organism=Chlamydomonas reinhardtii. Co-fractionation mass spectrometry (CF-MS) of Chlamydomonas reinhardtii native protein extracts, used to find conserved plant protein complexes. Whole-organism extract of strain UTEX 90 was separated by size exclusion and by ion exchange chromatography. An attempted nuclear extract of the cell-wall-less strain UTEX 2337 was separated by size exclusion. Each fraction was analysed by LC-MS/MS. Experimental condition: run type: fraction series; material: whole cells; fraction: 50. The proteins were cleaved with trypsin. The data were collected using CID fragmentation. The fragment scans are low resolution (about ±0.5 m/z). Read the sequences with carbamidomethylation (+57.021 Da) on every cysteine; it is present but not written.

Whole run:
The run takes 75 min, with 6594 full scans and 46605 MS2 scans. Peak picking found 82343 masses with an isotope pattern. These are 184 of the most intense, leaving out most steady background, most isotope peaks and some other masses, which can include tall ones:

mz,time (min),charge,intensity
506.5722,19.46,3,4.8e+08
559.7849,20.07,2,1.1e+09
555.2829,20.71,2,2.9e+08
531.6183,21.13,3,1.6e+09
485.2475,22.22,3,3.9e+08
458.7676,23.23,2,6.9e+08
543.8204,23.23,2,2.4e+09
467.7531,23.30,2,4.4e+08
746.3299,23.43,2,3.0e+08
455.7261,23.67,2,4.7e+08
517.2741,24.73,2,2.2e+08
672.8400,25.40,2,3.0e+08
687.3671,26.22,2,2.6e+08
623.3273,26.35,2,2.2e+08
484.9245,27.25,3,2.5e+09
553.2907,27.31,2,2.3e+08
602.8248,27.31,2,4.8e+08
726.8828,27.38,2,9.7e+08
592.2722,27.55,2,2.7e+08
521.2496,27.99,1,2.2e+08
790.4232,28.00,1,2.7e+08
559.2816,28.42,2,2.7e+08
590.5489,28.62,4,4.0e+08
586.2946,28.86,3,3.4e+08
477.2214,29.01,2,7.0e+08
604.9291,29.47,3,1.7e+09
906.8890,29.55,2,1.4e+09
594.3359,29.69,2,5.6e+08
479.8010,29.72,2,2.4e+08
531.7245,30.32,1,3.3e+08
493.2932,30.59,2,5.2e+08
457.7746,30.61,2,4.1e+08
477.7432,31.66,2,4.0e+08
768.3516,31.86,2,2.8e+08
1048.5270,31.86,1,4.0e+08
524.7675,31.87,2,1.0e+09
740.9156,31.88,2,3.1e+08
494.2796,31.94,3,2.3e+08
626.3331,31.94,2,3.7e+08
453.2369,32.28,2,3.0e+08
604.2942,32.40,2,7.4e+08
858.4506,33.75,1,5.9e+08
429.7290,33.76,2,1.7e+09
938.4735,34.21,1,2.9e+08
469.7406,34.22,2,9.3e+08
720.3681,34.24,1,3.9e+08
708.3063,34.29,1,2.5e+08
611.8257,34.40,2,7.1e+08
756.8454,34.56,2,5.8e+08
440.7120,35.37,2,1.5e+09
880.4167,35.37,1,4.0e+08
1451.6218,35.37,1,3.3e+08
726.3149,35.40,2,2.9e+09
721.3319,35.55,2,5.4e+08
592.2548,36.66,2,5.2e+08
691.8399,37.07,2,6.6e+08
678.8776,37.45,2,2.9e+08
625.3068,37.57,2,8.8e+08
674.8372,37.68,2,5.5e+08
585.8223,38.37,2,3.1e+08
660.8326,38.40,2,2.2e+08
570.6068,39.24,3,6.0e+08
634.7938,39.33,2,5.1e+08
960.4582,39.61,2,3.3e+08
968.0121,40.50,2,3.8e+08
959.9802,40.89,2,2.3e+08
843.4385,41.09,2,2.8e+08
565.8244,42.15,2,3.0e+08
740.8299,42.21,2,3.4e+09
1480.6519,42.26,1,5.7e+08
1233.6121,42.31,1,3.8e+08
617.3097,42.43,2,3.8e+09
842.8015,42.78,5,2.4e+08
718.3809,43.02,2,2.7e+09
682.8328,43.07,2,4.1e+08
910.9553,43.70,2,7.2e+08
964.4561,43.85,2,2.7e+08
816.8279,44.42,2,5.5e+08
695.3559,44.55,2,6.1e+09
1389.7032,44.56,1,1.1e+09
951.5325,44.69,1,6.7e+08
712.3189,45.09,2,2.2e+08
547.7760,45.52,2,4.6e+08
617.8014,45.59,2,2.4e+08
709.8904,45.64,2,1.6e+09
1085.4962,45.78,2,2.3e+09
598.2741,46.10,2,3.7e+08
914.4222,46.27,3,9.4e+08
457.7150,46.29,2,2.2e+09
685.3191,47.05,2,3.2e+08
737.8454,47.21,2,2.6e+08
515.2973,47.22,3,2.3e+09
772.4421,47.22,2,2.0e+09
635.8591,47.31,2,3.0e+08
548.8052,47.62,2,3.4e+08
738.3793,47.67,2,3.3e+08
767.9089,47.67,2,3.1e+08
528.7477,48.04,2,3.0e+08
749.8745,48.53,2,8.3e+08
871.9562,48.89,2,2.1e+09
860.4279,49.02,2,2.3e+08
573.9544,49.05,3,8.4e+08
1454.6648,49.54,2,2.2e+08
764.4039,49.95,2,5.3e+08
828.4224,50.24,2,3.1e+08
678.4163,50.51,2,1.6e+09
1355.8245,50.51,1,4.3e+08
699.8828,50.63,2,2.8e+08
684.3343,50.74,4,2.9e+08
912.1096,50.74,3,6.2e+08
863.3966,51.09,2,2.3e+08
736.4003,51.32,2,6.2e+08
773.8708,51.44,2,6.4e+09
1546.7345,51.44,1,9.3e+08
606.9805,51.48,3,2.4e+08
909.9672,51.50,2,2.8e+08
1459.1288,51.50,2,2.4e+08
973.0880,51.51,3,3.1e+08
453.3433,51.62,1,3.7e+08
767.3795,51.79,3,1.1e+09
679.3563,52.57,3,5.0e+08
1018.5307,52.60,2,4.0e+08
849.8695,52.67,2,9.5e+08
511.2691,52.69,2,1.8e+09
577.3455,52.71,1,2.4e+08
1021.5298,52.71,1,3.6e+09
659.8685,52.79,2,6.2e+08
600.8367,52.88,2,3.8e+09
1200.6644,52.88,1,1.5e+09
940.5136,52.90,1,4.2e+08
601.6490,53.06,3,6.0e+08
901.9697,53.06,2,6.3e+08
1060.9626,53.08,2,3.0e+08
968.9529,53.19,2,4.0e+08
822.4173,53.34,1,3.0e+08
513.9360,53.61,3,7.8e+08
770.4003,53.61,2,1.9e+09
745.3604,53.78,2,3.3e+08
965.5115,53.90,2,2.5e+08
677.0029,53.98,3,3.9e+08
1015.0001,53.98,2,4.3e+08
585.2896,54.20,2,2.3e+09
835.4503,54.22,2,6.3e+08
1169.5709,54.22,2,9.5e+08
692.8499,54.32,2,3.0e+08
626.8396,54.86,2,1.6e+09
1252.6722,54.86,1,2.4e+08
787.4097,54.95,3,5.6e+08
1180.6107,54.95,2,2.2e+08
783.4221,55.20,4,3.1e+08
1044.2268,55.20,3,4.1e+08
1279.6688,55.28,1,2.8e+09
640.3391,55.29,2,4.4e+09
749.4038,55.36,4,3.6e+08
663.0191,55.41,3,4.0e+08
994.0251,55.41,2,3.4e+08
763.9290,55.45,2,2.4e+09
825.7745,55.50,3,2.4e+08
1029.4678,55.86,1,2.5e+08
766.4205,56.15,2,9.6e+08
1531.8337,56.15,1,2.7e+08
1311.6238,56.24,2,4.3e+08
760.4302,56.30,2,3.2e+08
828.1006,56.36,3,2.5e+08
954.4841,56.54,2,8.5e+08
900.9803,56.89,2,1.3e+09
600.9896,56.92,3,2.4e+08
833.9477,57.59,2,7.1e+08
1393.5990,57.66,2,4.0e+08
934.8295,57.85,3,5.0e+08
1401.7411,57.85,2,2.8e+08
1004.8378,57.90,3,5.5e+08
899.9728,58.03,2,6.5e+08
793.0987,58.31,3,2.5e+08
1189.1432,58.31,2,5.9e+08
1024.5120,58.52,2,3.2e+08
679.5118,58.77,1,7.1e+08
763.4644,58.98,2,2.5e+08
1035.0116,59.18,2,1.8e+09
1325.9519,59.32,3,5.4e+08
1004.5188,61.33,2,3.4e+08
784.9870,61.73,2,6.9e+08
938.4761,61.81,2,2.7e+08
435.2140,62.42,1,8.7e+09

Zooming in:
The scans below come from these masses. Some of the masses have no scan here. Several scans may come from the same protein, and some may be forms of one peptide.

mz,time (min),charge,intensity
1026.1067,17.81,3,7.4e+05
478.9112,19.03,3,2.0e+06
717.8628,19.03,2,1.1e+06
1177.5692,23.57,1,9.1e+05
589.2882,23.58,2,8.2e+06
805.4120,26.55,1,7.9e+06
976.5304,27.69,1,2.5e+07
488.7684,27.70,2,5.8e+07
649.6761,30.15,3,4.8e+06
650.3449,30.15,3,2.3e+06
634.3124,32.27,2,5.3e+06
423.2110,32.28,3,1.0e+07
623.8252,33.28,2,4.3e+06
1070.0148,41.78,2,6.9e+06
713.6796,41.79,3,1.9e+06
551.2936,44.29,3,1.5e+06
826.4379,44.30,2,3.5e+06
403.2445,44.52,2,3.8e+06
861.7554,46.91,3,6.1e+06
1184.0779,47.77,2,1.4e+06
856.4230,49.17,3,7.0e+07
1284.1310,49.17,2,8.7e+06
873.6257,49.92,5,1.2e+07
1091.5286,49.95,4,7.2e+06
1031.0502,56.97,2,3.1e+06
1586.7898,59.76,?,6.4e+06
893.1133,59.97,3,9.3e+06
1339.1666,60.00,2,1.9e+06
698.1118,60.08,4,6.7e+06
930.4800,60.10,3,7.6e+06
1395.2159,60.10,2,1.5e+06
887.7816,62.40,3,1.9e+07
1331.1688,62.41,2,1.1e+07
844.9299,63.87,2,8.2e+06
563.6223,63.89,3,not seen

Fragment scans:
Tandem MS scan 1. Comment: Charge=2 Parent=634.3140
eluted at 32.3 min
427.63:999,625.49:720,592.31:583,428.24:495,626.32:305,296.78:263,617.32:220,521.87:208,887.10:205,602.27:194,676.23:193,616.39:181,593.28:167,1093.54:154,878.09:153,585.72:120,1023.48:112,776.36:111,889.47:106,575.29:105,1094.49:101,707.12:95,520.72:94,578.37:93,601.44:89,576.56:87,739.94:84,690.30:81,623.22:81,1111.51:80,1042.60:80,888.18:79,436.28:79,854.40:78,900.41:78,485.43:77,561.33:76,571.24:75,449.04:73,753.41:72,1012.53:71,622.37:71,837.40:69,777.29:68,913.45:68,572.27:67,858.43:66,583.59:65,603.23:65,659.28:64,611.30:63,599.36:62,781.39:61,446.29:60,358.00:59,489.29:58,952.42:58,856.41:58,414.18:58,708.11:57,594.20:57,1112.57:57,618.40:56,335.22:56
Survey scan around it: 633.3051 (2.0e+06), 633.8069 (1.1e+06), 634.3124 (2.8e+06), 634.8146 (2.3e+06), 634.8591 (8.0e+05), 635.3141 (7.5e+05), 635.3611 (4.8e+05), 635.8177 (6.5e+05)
Peak identities:
- 592.31: y4
- 707.12: y5
- 854.40: y6
- 427.63: y6²⁺
- 485.43: y7²⁺
- 520.72: y8²⁺
- 414.18: b4
- 561.33: b5
- 676.23: b6
- 1093.54: b9
- 575.29: y4-NH3
- 690.30: y5-NH3
- 837.40: y6-NH3
- 952.42: y7-NH3
- 1023.48: y8-NH3
- 659.28: b6-NH3
- 625.49: precursor-H2O²⁺
- 593.28: y4 isotope
- 708.11: y5 isotope
- 1094.49: b9 isotope
Assignment: LNADFDNFRR [almost certain, 99%]

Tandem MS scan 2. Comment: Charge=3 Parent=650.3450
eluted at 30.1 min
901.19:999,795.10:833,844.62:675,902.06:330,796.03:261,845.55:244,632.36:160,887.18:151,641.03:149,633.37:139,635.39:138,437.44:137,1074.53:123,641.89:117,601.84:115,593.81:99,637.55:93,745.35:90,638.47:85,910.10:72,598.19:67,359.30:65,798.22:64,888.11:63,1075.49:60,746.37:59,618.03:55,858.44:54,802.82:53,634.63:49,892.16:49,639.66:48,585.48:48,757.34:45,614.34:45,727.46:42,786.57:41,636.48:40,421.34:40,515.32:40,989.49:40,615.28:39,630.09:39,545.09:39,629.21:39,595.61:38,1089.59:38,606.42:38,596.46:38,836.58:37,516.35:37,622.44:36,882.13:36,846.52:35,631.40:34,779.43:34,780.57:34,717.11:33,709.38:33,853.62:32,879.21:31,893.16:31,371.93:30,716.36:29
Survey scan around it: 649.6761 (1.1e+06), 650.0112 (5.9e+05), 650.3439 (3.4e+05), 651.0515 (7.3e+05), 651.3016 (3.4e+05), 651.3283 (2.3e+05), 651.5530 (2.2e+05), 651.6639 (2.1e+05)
Peak identities:
- 786.57: y7
- 437.44: y8²⁺
- 1089.59: y10
- 601.84: y11²⁺
- 637.55: y12²⁺
- 745.35: b7
- 858.44: b8
- 1074.53: b10
- 795.10: b15²⁺
- 844.62: b16²⁺
- 901.19: b17²⁺
- 1075.49: b10 isotope
Assignment: TREESAALTDSVRGDVIK picked at isotope +2 [almost certain, 99%]

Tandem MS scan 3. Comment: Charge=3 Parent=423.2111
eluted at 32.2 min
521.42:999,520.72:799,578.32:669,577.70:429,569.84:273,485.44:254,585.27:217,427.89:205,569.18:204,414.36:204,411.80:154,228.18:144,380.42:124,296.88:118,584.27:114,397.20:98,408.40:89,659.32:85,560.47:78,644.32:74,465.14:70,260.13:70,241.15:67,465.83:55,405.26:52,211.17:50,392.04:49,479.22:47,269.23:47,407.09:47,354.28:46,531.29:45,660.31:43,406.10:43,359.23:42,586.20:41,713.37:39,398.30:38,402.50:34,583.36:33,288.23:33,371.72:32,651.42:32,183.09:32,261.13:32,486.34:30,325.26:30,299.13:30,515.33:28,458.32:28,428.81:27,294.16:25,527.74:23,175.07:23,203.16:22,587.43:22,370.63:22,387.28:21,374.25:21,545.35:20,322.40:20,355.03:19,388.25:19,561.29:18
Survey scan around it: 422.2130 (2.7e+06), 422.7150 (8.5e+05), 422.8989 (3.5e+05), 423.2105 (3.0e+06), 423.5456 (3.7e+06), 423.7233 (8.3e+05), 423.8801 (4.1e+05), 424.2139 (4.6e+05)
Same neutral mass as scan 1, in a different charge state and at about the same time. Recurring here: that scan's b4, b5, y6²⁺, y7²⁺ and y8²⁺.
Peak identities:
- 175.07: y1
- 296.88: y4²⁺
- 427.89: y6²⁺
- 485.44: y7²⁺
- 520.72: y8²⁺
- 577.70: y9²⁺
- 228.18: b2
- 299.13: b3
- 414.36: b4
- 561.29: b5
- 397.20: b4-NH3
Assignment: LNADFDNFRR [almost certain, 99%]

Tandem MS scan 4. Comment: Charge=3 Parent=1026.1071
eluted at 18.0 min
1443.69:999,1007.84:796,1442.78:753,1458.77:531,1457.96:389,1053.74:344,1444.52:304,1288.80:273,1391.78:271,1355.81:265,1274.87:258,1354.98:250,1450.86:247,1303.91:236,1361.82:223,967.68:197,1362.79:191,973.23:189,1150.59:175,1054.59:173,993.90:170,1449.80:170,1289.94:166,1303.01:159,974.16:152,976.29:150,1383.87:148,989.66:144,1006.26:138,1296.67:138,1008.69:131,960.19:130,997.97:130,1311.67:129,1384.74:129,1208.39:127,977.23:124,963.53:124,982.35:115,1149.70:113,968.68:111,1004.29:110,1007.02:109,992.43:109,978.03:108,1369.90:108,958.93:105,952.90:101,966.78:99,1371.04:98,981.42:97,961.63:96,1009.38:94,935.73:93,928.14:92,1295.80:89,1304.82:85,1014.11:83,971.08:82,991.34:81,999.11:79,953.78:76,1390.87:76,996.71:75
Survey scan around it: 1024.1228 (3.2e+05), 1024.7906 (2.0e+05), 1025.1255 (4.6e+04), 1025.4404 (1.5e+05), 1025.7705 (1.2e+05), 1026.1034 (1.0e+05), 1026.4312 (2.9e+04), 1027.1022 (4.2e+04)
Peak identities: no ion series assigned
Assignment: unknown

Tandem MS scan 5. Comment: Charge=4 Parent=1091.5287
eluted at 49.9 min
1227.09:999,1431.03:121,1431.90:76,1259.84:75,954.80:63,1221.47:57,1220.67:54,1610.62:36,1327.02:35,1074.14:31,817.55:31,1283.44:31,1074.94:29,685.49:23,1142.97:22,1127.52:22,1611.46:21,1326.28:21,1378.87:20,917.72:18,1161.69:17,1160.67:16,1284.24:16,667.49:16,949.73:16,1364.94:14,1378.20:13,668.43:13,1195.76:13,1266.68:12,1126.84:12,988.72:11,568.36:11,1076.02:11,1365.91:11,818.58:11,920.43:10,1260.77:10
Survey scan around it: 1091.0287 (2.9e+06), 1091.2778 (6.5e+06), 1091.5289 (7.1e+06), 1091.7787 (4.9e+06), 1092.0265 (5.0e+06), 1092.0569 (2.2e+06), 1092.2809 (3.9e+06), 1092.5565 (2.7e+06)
Peak identities:
- 1431.03: y25²⁺
- 1610.62: y28²⁺
- 1074.14: y28³⁺
- 1283.44: y35³⁺
- 1326.28: y36³⁺
- 685.49: b7
Assignment: TQGVEAVPTTGTPFDPNIHDAIMREPSNSHPDGTVLQEFR picked at isotope +2 [more likely than not, 80%] or TQGVEAVPTTGTPFDPNIHDAIMREPSN[+0.9840]SHPDGTVLQEFR picked at isotope +1 [less likely, 5%]

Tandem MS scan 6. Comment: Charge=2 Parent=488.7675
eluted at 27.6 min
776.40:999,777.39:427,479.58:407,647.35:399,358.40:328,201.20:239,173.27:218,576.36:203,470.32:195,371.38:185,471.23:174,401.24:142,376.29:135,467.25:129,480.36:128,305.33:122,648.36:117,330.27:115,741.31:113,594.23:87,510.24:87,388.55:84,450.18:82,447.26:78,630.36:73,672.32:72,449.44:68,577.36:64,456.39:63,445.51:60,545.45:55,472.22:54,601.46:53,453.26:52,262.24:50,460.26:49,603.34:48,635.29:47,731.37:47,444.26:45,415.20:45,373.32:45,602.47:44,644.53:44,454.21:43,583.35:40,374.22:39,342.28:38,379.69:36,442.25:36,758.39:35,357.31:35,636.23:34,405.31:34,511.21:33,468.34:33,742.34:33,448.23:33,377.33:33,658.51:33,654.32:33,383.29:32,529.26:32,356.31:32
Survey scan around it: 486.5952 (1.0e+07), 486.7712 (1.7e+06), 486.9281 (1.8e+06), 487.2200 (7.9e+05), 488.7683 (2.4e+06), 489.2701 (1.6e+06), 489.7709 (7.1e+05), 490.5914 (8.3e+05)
Peak identities:
- 305.33: y3
- 376.29: y4
- 576.36: y6
- 647.35: y7
- 776.40: y8
- 201.20: b2
- 330.27: b3
- 401.24: b4
- 601.46: b6
- 672.32: b7
- 630.36: y7-NH3
- 758.39: y8-H2O
- 383.29: b4-H2O
- 470.32: b5-H2O
- 583.35: b6-H2O
- 654.32: b7-H2O
- 173.27: a2
- 373.32: a4
- 460.26: a5
- 479.58: precursor-H2O²⁺
- 377.33: y4 isotope
- 577.36: y6 isotope
- 648.36: y7 isotope
- 777.39: y8 isotope
Assignment: SLEASLASAK [almost certain, 99%]

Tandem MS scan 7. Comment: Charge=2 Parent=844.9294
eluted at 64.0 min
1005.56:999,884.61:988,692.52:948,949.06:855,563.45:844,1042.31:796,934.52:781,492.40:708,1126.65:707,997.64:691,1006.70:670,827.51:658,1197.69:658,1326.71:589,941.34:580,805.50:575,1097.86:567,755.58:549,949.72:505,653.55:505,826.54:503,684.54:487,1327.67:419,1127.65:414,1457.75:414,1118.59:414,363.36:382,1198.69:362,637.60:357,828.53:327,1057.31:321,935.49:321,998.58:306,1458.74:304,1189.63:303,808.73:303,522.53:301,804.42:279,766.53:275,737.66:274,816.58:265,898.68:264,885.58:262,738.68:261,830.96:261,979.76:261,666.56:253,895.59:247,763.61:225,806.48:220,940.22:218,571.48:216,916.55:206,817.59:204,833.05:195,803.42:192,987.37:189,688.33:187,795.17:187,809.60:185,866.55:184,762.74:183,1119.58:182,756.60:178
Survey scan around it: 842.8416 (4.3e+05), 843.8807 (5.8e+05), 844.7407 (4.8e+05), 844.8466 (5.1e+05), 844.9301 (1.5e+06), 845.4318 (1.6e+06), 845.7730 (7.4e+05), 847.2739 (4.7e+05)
Peak identities:
- 363.36: y3
- 492.40: y4
- 563.45: y5
- 692.52: y6
- 805.50: y7
- 934.52: y8
- 1005.56: y9
- 1118.59: y10
- 1189.63: y11
- 571.48: b6
- 684.54: b7
- 755.58: b8
- 884.61: b9
- 997.64: b10
- 1126.65: b11
- 1197.69: b12
- 1326.71: b13
- 1457.75: b14
- 916.55: y8-H2O
- 666.56: b7-H2O
- 866.55: b9-H2O
- 756.60: b8 isotope
- 806.48: y7 isotope
- 885.58: b9 isotope
- 935.49: y8 isotope
- 998.58: b10 isotope
- 1006.70: y9 isotope
- 1119.58: y10 isotope
- 1127.65: b11 isotope
- 1198.69: b12 isotope
- 1327.67: b13 isotope
- 1458.74: b14 isotope
Assignment: DVLTAALAELEAEMGR [almost certain, 99%]

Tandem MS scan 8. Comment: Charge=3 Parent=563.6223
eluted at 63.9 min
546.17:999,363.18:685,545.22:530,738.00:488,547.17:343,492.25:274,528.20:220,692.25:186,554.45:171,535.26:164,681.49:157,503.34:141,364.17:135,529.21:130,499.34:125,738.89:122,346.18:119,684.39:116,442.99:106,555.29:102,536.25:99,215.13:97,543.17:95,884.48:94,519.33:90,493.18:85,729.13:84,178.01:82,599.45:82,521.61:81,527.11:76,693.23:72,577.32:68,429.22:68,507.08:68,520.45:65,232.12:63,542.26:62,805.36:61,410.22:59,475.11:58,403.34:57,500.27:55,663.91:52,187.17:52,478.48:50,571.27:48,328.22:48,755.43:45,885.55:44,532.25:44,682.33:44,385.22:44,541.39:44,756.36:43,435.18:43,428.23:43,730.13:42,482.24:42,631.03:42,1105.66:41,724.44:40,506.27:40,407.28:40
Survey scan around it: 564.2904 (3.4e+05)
Same neutral mass as scan 7, at another charge and at about the same time. Shared peaks include that scan's b6, b7, b8, b9, y3, y4, y6 and y7.
Peak identities:
- 232.12: y2
- 363.18: y3
- 492.25: y4
- 692.25: y6
- 805.36: y7
- 403.34: y7²⁺
- 503.34: y9²⁺
- 631.03: y12²⁺
- 681.49: y13²⁺
- 738.00: y14²⁺
- 215.13: b2
- 328.22: b3
- 429.22: b4
- 571.27: b6
- 684.39: b7
- 755.43: b8
- 884.48: b9
- 442.99: b9²⁺
- 499.34: b10²⁺
- 599.45: b12²⁺
- 663.91: b13²⁺
- 346.18: y3-NH3
- 545.22: y5-H2O
- 546.17: y5-NH3
- 482.24: b5-H2O
- 187.17: a2
- 364.17: y3 isotope
- 493.18: y4 isotope
- 547.17: y5-NH3 isotope
- 693.23: y6 isotope
- 885.55: b9 isotope
Assignment: DVLTAALAELEAEMGR [almost certain, 99%]

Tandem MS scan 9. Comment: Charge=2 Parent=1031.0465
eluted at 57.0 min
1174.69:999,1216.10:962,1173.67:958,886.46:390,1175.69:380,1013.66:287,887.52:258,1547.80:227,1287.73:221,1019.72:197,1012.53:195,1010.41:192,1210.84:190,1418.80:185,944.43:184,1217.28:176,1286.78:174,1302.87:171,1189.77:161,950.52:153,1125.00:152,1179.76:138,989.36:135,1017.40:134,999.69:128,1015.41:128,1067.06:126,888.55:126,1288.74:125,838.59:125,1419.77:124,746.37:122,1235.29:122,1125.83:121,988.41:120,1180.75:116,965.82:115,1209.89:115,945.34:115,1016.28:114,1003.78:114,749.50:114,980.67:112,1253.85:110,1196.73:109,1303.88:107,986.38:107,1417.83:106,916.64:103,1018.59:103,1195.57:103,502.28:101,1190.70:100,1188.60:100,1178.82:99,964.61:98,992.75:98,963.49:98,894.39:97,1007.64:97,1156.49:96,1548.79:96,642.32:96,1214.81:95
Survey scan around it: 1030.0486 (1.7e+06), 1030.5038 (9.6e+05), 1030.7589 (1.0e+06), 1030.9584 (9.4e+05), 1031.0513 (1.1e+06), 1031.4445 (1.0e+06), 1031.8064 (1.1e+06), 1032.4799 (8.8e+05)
Peak identities:
- 749.50: y6
- 963.49: y8
- 1173.67: y10
- 1286.78: y11
- 1417.83: y12
- 642.32: b6
- 886.46: b8
- 1195.57: b11
- 887.52: b8 isotope
Assignment: GDVIKEMLPIVDNFELAR picked at isotope +2 [about even, 55%] or GDVIKEMLPIVDN[+0.9840]FELAR picked at isotope +1 [less likely, 35%]

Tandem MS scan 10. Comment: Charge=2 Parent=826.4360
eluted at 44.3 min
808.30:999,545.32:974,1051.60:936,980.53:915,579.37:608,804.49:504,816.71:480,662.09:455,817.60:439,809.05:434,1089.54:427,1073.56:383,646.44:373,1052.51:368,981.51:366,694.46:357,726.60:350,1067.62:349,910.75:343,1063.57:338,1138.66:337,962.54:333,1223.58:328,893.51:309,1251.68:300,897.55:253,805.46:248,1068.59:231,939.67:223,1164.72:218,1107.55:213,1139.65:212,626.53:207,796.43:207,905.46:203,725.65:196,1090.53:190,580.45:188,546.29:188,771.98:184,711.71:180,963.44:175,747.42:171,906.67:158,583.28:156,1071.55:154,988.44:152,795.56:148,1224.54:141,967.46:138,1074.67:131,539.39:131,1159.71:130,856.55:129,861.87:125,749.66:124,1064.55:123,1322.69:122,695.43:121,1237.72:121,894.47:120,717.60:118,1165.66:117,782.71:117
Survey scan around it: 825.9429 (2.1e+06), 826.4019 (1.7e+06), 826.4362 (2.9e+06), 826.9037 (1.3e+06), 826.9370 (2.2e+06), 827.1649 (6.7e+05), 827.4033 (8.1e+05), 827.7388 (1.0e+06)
Against scan 6, the neutral mass is about 675.34 Da heavier. Moved by the same mass: scan 6's y3 to 980.53 (y8 here), y4 to 1051.60 (y9 here), y6 to 1251.68 (y11 here), y7 to 1322.69 (y12 here).
Peak identities:
- 579.37: y4
- 694.46: y5
- 893.51: y7
- 980.53: y8
- 1051.60: y9
- 1164.72: y10
- 1251.68: y11
- 626.53: y11²⁺
- 1322.69: y12
- 662.09: y12²⁺
- 726.60: y13²⁺
- 1073.56: b11
- 583.28: b6-H2O
- 580.45: y4 isotope
- 695.43: y5 isotope
- 894.47: y7 isotope
- 981.51: y8 isotope
- 1052.51: y9 isotope
- 1074.67: b11 isotope
- 1165.66: y10 isotope
Assignment: SLEASLASAKDQYLR [almost certain, 99%]

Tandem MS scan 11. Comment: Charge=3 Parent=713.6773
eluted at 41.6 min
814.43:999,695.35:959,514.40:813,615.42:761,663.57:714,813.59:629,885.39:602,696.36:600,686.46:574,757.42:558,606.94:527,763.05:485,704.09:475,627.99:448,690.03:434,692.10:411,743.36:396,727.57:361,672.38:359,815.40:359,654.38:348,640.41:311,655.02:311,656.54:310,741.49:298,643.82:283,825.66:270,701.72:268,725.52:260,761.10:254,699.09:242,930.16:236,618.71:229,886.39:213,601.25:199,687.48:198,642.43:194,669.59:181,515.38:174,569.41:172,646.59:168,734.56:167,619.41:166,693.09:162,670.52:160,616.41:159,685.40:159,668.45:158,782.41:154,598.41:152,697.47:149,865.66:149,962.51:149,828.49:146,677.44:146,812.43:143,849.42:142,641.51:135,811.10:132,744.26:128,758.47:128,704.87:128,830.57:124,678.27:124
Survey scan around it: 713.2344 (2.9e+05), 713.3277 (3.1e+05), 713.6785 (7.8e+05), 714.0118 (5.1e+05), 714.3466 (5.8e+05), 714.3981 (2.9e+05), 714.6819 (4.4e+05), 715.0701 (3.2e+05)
Peak identities:
- 514.40: y4
- 615.42: y5
- 686.46: y6
- 757.42: y7
- 828.49: y8
- 627.99: y12²⁺
- 663.57: y13²⁺
- 699.09: y14²⁺
- 734.56: y15²⁺
- 601.25: b6
- 672.38: b7
- 743.36: b8
- 814.43: b9
- 885.39: b10
- 656.54: b14²⁺
- 692.10: b15²⁺
- 727.57: b16²⁺
- 763.05: b17²⁺
- 813.59: b18²⁺
- 598.41: y5-NH3
- 668.45: y6-H2O
- 515.38: y4 isotope
- 616.41: y5 isotope
- 687.48: y6 isotope
- 744.26: b8 isotope
- 758.47: y7 isotope
- 815.40: b9 isotope
- 886.39: b10 isotope
Assignment: AAEEAEAAAAPAEEAAATPLER [highly likely, 90%]

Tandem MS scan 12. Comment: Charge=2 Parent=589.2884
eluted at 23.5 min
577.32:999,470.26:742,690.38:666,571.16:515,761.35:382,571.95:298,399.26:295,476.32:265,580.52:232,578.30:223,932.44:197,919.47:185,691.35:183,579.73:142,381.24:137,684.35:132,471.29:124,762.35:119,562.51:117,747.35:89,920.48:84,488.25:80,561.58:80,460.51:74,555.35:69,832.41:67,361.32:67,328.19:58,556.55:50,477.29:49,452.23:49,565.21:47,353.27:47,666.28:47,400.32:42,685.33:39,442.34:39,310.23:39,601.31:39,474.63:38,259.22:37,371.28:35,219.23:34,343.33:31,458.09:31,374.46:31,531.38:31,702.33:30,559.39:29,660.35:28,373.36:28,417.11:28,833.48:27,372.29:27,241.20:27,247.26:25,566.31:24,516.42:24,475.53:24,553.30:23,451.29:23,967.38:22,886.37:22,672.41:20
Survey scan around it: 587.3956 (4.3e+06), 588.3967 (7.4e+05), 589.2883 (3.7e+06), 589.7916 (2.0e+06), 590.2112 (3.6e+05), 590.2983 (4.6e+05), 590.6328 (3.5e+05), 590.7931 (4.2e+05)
Peak identities:
- 361.32: y3
- 476.32: y4
- 577.32: y5
- 690.38: y6
- 761.35: y7
- 381.24: y7²⁺
- 832.41: y8
- 919.47: y9
- 259.22: b2
- 417.11: b4
- 488.25: b5
- 601.31: b6
- 702.33: b7
- 559.39: y5-H2O
- 672.41: y6-H2O
- 241.20: b2-H2O
- 328.19: b3-H2O
- 399.26: b4-H2O
- 470.26: b5-H2O
- 684.35: b7-H2O
- 886.37: b9-H2O
- 580.52: precursor-H2O²⁺
- 400.32: b4-H2O isotope
- 471.29: b5-H2O isotope
- 477.29: y4 isotope
- 578.30: y5 isotope
- 685.33: b7-H2O isotope
- 691.35: y6 isotope
- 762.35: y7 isotope
- 833.48: y8 isotope
- 920.48: y9 isotope
Assignment: EESAALTDSVR [almost certain, 99%]

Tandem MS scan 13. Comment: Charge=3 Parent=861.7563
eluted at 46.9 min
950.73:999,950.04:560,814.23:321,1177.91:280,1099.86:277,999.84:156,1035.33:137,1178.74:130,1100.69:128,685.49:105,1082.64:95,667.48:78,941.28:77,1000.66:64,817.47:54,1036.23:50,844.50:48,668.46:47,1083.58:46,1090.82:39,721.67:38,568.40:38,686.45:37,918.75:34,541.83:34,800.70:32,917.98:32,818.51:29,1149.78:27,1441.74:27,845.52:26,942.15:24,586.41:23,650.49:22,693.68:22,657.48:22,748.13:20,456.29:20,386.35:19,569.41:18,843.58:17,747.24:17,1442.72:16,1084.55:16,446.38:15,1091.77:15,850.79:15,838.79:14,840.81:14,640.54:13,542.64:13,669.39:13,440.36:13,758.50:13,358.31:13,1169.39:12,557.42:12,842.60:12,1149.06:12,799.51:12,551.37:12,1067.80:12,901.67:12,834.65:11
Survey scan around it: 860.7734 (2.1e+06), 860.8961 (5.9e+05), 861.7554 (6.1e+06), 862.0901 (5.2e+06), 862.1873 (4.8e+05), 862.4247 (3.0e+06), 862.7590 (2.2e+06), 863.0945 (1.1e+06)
Peak identities:
- 1082.64: y9
- 541.83: y9²⁺
- 1441.74: y12
- 721.67: y12²⁺
- 800.70: y14²⁺
- 950.04: y17²⁺
- 999.84: y18²⁺
- 1035.33: y19²⁺
- 1099.86: y20²⁺
- 1177.91: y22²⁺
- 586.41: b6
- 685.49: b7
- 568.40: b6-H2O
- 667.48: b7-H2O
- 569.41: b6-H2O isotope
- 686.45: b7 isotope
- 1083.58: y9 isotope
- 1442.72: y12 isotope
Assignment: TQGVEAVPTTGTPFDPNIHDAIM[+15.9949]R [almost certain, 99%]

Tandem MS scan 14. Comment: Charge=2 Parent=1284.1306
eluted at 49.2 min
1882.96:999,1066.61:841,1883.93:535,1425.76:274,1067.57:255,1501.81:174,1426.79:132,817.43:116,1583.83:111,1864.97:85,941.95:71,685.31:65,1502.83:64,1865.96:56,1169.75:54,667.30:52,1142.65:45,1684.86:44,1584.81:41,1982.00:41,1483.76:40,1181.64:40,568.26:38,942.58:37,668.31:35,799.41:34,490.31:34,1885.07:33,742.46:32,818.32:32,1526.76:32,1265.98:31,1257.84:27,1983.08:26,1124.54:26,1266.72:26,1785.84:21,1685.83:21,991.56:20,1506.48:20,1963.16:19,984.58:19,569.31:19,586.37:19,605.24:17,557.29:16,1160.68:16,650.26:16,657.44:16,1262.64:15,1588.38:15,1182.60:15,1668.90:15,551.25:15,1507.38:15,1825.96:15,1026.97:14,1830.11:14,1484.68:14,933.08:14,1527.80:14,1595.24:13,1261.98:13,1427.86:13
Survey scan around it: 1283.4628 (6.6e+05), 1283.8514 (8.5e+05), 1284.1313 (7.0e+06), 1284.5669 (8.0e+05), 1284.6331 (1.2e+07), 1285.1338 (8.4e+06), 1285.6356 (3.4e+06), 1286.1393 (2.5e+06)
Compared with scan 13, the neutral mass is about 16.00 Da lighter. Shared peaks include scan 13's b6 and b7. Moved by the same mass, divided by the ion's charge: scan 13's y9 to 1066.61, y12 to 1425.76, y17²⁺ to 941.95, y18²⁺ to 991.56, y22²⁺ to 1169.75.
Peak identities:
- 490.31: y4
- 742.46: y6
- 1066.61: y9
- 1181.64: y10
- 1425.76: y12
- 1526.76: y13
- 1583.83: y14
- 1785.84: y16
- 1882.96: y17
- 941.95: y17²⁺
- 1982.00: y18
- 991.56: y18²⁺
- 1169.75: y22²⁺
- 586.37: b6
- 685.31: b7
- 984.58: b10
- 1142.65: b12
- 1501.81: b15
- 1825.96: b18
- 1864.97: y17-H2O
- 568.26: b6-H2O
- 667.30: b7-H2O
- 1124.54: b12-H2O
- 1483.76: b15-H2O
- 1067.57: y9 isotope
- 1182.60: y10 isotope
- 1426.79: y12 isotope
- 1502.83: b15 isotope
- 1527.80: y13 isotope
- 1584.81: y14 isotope
- 1883.93: y17 isotope
- 1983.08: y18 isotope
Assignment: TQGVEAVPTTGTPFDPNIHDAIMR [almost certain, 99%]

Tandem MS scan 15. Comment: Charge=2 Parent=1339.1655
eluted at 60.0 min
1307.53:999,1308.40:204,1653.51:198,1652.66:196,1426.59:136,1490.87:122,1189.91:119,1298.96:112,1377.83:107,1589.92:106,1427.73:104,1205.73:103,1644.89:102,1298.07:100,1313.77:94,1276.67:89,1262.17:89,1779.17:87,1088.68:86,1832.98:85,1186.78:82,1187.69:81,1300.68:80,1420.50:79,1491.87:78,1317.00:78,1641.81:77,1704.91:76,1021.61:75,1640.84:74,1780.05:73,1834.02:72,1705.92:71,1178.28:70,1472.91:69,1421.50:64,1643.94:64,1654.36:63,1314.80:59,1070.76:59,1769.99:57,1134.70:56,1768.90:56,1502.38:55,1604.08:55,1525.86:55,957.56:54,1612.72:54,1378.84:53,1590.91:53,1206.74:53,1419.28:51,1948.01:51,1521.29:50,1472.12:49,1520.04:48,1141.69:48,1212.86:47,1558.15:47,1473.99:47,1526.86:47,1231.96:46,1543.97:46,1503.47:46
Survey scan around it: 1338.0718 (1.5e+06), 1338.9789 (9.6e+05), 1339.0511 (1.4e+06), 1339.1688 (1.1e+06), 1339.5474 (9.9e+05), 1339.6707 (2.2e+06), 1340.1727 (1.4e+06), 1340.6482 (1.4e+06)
Peak identities:
- 1021.61: y9
- 1134.70: y10
- 1205.73: y11
- 1276.67: y12
- 1377.83: y13
- 1490.87: y14
- 1589.92: y15
- 1704.91: y16
- 1832.98: y17
- 1948.01: y18
- 1189.91: y22²⁺
- 1088.68: b10
- 1300.68: b12
- 1543.97: b15
- 1525.86: b15-H2O
- 1206.74: y11 isotope
- 1378.84: y13 isotope
- 1491.87: y14 isotope
- 1590.91: y15 isotope
- 1705.92: y16 isotope
- 1834.02: y17 isotope
Assignment: ALDSETLDKDVLTAALAELEAEM[+15.9949]GR [highly likely, 90%]

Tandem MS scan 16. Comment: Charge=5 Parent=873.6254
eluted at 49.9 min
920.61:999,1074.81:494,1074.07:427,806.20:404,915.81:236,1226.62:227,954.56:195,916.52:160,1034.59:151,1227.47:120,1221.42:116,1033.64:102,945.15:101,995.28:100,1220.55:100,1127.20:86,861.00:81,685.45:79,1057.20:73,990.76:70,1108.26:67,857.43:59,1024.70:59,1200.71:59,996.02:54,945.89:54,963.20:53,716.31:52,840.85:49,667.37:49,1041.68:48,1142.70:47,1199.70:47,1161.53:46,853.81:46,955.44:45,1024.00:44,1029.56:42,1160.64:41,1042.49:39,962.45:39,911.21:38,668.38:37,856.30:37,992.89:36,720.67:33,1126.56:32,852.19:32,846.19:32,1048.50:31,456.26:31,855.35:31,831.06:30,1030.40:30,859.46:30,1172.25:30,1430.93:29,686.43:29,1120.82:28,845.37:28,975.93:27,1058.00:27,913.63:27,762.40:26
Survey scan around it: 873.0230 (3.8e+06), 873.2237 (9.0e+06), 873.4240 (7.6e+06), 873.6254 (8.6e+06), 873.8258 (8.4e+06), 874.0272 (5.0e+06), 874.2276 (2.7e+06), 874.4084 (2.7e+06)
Peak identities:
- 1161.53: y10
- 1430.93: y25²⁺
- 954.56: y25³⁺
- 1074.07: y28³⁺
- 1226.62: y33³⁺
- 685.45: b7
- 1074.81: b21²⁺
- 667.37: b7-H2O
- 1221.42: b13-H2O
- 686.43: b7 isotope
Assignment: TQGVEAVPTTGTPFDPNIHDAIMREPSNSHPDGTVLQEFR picked at isotope +3 [more likely than not, 80%]

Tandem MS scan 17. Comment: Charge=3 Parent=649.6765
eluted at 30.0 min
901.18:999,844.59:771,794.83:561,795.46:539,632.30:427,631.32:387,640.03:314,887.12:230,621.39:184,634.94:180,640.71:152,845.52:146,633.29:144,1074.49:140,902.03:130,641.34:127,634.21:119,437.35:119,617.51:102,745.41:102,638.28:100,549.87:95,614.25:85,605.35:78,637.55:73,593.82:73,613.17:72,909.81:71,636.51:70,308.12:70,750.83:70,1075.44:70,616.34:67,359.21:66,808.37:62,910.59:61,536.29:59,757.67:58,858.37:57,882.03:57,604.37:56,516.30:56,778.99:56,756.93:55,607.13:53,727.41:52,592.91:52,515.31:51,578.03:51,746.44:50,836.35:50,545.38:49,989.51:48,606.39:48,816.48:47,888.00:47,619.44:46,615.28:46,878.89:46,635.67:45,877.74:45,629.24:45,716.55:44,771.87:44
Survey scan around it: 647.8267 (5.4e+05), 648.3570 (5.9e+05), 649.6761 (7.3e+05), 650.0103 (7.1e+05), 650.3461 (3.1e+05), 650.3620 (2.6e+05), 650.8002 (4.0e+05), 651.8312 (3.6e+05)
Peak identities:
- 437.35: y8²⁺
- 545.38: y10²⁺
- 637.55: y12²⁺
- 716.55: y14²⁺
- 516.30: b4
- 745.41: b7
- 858.37: b8
- 1074.49: b10
- 794.83: b15²⁺
- 844.59: b16²⁺
- 901.18: b17²⁺
- 727.41: b7-H2O
- 746.44: b7 isotope
- 1075.44: b10 isotope
Assignment: TREESAALTDSVRGDVIK [almost certain, 99%]

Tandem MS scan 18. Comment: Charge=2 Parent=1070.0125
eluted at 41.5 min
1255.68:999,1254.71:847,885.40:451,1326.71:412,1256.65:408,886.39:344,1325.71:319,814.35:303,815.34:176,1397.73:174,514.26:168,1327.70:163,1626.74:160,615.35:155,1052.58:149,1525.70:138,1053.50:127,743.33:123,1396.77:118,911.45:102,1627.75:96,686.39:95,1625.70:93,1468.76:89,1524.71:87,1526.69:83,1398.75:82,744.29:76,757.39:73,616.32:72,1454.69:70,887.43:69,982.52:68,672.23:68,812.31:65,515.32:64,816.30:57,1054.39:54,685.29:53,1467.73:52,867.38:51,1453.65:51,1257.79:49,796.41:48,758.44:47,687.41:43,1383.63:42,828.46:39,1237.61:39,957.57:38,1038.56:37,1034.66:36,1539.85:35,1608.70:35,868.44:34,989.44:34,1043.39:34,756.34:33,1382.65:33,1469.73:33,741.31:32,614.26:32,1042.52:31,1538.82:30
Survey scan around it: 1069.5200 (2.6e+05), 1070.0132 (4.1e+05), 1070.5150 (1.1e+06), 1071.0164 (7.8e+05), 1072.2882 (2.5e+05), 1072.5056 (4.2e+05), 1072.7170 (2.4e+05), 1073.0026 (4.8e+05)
Same neutral mass as scan 11, in a different charge state and at about the same time. Recurring here: that scan's b8, b9, b10, y4, y5, y6, y7 and y8.
Peak identities:
- 514.26: y4
- 615.35: y5
- 686.39: y6
- 757.39: y7
- 828.46: y8
- 957.57: y9
- 1254.71: y12
- 1325.71: y13
- 1396.77: y14
- 1467.73: y15
- 1538.82: y16
- 1034.66: y21²⁺
- 672.23: b7
- 743.33: b8
- 814.35: b9
- 885.40: b10
- 982.52: b11
- 1053.50: b12
- 1382.65: b15
- 1453.65: b16
- 1524.71: b17
- 1625.70: b18
- 1237.61: y12-NH3
- 796.41: b9-H2O
- 867.38: b10-H2O
- 1608.70: b18-NH3
- 515.32: y4 isotope
- 616.32: y5 isotope
- 687.41: y6 isotope
- 744.29: b8 isotope
- 815.34: b9 isotope
- 868.44: b10-H2O isotope
- 1054.39: b12 isotope
- 1539.85: y16 isotope
Assignment: AAEEAEAAAAPAEEAAATPLER [almost certain, 99%]

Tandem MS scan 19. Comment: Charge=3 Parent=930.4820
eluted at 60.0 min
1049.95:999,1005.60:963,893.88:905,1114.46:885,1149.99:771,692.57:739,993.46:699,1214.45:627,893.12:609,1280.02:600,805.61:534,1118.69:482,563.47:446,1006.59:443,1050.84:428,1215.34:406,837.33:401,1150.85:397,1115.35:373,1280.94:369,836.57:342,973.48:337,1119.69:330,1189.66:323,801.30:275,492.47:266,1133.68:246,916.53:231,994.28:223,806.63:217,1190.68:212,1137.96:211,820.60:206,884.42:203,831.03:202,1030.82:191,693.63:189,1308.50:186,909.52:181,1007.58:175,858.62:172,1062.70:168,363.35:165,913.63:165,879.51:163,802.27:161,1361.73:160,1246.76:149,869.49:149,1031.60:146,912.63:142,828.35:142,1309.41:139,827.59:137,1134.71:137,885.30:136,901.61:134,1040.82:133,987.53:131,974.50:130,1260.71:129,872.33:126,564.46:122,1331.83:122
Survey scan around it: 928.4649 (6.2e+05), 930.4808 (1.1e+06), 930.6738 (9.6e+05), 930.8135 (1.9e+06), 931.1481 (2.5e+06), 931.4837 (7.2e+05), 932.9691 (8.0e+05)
Against scan 8, the neutral mass is about 1100.58 Da heavier. Shared peaks include that scan's y3, y4, y6 and y7. Moved by the same mass, divided by the ion's charge: scan 8's b9²⁺ to 993.46 (b19²⁺ here), b10²⁺ to 1049.95 (b20²⁺ here), b12²⁺ to 1149.99 (b22²⁺ here), b13²⁺ to 1214.45 (b23²⁺ here).
Peak identities:
- 363.35: y3
- 492.47: y4
- 563.47: y5
- 692.57: y6
- 805.61: y7
- 1005.60: y9
- 1118.69: y10
- 1189.66: y11
- 1260.71: y12
- 1361.73: y13
- 858.62: b8
- 973.48: b9
- 801.30: b15²⁺
- 836.57: b16²⁺
- 893.12: b17²⁺
- 993.46: b19²⁺
- 1049.95: b20²⁺
- 1114.46: b21²⁺
- 1149.99: b22²⁺
- 1214.45: b23²⁺
- 1280.02: b24²⁺
- 1308.50: b25²⁺
- 916.53: y8-H2O
- 987.53: y9-H2O
- 827.59: b16-H2O²⁺
- 1040.82: b20-H2O²⁺
- 564.46: y5 isotope
- 693.63: y6 isotope
- 806.63: y7 isotope
- 974.50: b9 isotope
- 1006.59: y9 isotope
- 1119.69: y10 isotope
- 1190.68: y11 isotope
Assignment: KALDSETLDKDVLTAALAELEAEMGR [almost certain, 99%]

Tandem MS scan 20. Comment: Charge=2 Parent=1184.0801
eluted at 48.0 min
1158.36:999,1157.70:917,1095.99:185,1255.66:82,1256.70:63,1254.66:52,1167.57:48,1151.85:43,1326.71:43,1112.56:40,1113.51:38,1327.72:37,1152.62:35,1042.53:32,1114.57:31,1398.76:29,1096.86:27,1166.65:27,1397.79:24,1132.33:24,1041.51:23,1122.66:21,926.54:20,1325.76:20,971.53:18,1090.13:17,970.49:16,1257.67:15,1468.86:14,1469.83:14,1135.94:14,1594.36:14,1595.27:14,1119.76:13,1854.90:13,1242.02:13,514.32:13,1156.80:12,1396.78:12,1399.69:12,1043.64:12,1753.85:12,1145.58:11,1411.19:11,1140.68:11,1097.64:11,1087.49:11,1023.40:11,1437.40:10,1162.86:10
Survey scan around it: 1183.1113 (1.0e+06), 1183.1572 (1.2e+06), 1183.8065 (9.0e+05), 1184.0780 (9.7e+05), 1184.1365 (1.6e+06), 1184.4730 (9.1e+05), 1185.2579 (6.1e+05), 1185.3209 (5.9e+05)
Peak identities:
- 514.32: y4
- 1157.70: y11
- 1254.66: y12
- 970.49: b10
- 1041.51: b11
- 1112.56: b12
Assignment: AAEVQEAEAAAAPAEEAAATPLER picked at isotope +1 [about even, 60%]

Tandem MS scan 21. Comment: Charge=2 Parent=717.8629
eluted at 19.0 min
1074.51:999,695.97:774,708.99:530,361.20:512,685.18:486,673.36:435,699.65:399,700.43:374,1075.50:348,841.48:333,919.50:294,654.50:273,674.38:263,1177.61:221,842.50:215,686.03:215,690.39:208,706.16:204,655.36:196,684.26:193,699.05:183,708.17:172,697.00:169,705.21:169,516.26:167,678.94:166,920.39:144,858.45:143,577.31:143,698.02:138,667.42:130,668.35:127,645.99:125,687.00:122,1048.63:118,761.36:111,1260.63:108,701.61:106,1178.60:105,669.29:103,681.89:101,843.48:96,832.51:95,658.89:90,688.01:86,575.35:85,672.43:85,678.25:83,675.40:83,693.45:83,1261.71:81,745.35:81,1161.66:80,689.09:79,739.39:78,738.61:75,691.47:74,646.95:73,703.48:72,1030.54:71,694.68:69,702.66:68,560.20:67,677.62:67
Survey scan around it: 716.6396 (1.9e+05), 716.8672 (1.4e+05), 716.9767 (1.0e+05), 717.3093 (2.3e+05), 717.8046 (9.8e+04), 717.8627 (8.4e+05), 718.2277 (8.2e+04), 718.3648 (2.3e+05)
Relative to scan 12, the neutral mass is about 257.15 Da heavier. Shared peaks include that scan's y3, y5, y6, y7, y8 and y9. Shifted by that mass: scan 12's b2 to 516.26 (b4 here), b5 to 745.35 (b7 here), b6 to 858.45 (b8 here).
Peak identities:
- 361.20: y3
- 577.31: y5
- 690.39: y6
- 761.36: y7
- 832.51: y8
- 919.50: y9
- 1048.63: y10
- 1177.61: y11
- 667.42: y12²⁺
- 516.26: b4
- 745.35: b7
- 858.45: b8
- 1074.51: b10
- 1161.66: b11
- 1260.63: b12
- 560.20: y5-NH3
- 672.43: y6-H2O
- 673.36: y6-NH3
- 1030.54: y10-H2O
- 575.35: a5
- 708.99: precursor-H2O²⁺
- 691.47: y6 isotope
- 920.39: y9 isotope
- 1075.50: b10 isotope
- 1178.60: y11 isotope
- 1261.71: b12 isotope
Assignment: TREESAALTDSVR [almost certain, 99%]

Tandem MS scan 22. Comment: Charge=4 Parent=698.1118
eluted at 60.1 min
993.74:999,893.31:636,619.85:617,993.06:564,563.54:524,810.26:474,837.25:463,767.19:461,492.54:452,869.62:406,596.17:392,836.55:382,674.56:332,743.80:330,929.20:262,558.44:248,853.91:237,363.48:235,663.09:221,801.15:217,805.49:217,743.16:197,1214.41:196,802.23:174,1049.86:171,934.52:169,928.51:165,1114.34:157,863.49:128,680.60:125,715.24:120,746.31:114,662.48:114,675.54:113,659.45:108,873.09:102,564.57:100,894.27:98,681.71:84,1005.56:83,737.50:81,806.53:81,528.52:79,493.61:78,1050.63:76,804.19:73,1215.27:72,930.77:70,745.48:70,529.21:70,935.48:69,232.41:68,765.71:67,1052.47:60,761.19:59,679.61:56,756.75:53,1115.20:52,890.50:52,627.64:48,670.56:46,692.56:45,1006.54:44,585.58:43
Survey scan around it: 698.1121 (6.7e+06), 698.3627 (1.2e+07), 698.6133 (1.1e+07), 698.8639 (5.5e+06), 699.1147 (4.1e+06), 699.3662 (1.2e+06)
The same neutral mass as scan 19, at another charge and at about the same time. The peaks in common include scan 19's b21²⁺, b23²⁺, y3, y4, y5, y6, y7 and y9.
Peak identities:
- 232.41: y2
- 363.48: y3
- 492.54: y4
- 563.54: y5
- 692.56: y6
- 805.49: y7
- 934.52: y8
- 1005.56: y9
- 745.48: b7
- 715.24: b13²⁺
- 765.71: b14²⁺
- 801.15: b15²⁺
- 836.55: b16²⁺
- 558.44: b16³⁺
- 893.31: b17²⁺
- 993.06: b19²⁺
- 1049.86: b20²⁺
- 1114.34: b21²⁺
- 767.19: b22³⁺
- 1214.41: b23²⁺
- 853.91: b24³⁺
- 627.64: b6-NH3
- 756.75: b14-H2O²⁺
- 493.61: y4 isotope
- 564.57: y5 isotope
- 806.53: y7 isotope
- 935.48: y8 isotope
- 1006.54: y9 isotope
Assignment: KALDSETLDKDVLTAALAELEAEMGR [almost certain, 99%]

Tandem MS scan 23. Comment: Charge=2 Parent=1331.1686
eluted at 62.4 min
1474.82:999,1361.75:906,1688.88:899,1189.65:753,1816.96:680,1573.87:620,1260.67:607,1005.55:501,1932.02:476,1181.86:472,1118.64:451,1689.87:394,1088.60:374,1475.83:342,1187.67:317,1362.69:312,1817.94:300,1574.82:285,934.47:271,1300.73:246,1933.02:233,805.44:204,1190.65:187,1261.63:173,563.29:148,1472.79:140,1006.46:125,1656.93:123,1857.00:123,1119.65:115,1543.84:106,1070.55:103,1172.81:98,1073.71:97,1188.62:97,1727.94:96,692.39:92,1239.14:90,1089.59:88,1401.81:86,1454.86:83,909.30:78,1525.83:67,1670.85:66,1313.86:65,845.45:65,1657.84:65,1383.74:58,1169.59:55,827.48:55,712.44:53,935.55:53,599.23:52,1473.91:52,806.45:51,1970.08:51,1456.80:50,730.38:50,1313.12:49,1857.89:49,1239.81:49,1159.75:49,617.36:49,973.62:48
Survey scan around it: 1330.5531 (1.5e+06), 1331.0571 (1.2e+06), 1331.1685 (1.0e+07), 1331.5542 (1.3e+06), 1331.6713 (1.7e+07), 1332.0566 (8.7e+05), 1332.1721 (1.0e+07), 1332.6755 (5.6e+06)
Compared with scan 15, this peptide measures about 15.99 Da lighter. Recurring here: scan 15's b10, b12 and b15. Moved by the same mass: that scan's y9 to 1005.55, y10 to 1118.64, y11 to 1189.65, y12 to 1260.67, y13 to 1361.75.
Peak identities:
- 563.29: y5
- 692.39: y6
- 805.44: y7
- 934.47: y8
- 1005.55: y9
- 1118.64: y10
- 1189.65: y11
- 1260.67: y12
- 1361.75: y13
- 1474.82: y14
- 1573.87: y15
- 1688.88: y16
- 1816.96: y17
- 909.30: y17²⁺
- 1932.02: y18
- 1073.71: y20²⁺
- 1181.86: y22²⁺
- 1239.14: y23²⁺
- 617.36: b6
- 730.38: b7
- 845.45: b8
- 973.62: b9
- 1088.60: b10
- 1187.67: b11
- 1300.73: b12
- 1401.81: b13
- 1472.79: b14
- 1543.84: b15
- 1656.93: b16
- 1727.94: b17
- 1857.00: b18
- 1970.08: b19
- 1456.80: y14-H2O
- 1670.85: y16-H2O
- 1172.81: y22-H2O²⁺
- 599.23: b6-H2O
- 712.44: b7-H2O
- 827.48: b8-H2O
- 1070.55: b10-H2O
- 1169.59: b11-H2O
- 1383.74: b13-H2O
- 1454.86: b14-H2O
- 1525.83: b15-H2O
- 1159.75: a11
- 806.45: y7 isotope
- 935.55: y8 isotope
- 1006.46: y9 isotope
- 1089.59: b10 isotope
- 1119.65: y10 isotope
- 1188.62: b11 isotope
- 1190.65: y11 isotope
- 1261.63: y12 isotope
- 1362.69: y13 isotope
- 1473.91: b14 isotope
- 1475.83: y14 isotope
- 1574.82: y15 isotope
- 1657.84: b16 isotope
- 1689.87: y16 isotope
- 1817.94: y17 isotope
- 1857.89: b18 isotope
- 1933.02: y18 isotope
Assignment: ALDSETLDKDVLTAALAELEAEMGR [almost certain, 99%]

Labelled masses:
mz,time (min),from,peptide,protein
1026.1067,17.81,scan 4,no label,-
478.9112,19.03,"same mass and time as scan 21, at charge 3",TREESAALTDSVR,CGE1
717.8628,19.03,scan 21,TREESAALTDSVR,CGE1
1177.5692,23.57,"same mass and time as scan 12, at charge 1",EESAALTDSVR,CGE1
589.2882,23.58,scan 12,EESAALTDSVR,CGE1
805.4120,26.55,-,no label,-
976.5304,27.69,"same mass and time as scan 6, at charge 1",SLEASLASAK,CGE1
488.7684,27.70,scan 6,SLEASLASAK,CGE1
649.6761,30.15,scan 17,TREESAALTDSVRGDVIK,CGE1
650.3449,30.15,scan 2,TREESAALTDSVRGDVIK picked at isotope +2,CGE1
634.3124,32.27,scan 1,LNADFDNFRR,CGE1
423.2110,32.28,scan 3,LNADFDNFRR,CGE1
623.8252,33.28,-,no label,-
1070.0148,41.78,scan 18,AAEEAEAAAAPAEEAAATPLER,a variant or close relative of CGE1
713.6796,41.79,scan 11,AAEEAEAAAAPAEEAAATPLER,a variant or close relative of CGE1
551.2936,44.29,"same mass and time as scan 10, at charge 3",SLEASLASAKDQYLR,CGE1
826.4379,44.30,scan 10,SLEASLASAKDQYLR,CGE1
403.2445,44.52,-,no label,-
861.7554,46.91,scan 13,TQGVEAVPTTGTPFDPNIHDAIM[+15.9949]R,CGE1
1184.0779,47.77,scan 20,AAEVQEAEAAAAPAEEAAATPLER picked at isotope +1 (uncertain),"CGE1, if the peptide is right"
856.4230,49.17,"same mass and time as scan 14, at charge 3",TQGVEAVPTTGTPFDPNIHDAIMR,CGE1
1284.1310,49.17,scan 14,TQGVEAVPTTGTPFDPNIHDAIMR,CGE1
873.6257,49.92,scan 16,TQGVEAVPTTGTPFDPNIHDAIMREPSNSHPDGTVLQEFR picked at isotope +3 (uncertain),"CGE1, if the peptide is right"
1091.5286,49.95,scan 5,TQGVEAVPTTGTPFDPNIHDAIMREPSNSHPDGTVLQEFR picked at isotope +2 (uncertain),CGE1
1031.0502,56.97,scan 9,GDVIKEMLPIVDNFELAR picked at isotope +2 (uncertain),CGE1
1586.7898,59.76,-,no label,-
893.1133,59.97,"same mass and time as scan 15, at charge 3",ALDSETLDKDVLTAALAELEAEM[+15.9949]GR,CGE1
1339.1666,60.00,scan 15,ALDSETLDKDVLTAALAELEAEM[+15.9949]GR,CGE1
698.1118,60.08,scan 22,KALDSETLDKDVLTAALAELEAEMGR,CGE1
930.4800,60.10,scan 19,KALDSETLDKDVLTAALAELEAEMGR,CGE1
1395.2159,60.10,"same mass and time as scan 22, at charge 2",KALDSETLDKDVLTAALAELEAEMGR,CGE1
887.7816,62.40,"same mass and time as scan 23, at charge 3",ALDSETLDKDVLTAALAELEAEMGR,CGE1
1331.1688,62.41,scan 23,ALDSETLDKDVLTAALAELEAEMGR,CGE1
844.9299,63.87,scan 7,DVLTAALAELEAEMGR,CGE1
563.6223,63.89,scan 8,DVLTAALAELEAEMGR,CGE1

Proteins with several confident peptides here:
- Scans 1, 2, 3, 5, 6, 7, 8, 9, 10, 11, 12, 13, 14, 15, 17, 18, 19, 21, 22 and 23: 13 peptides of GrpE protein homolog (CGE1, Q945T1) or of its close relatives. Scans 16 and 20 may belong here too.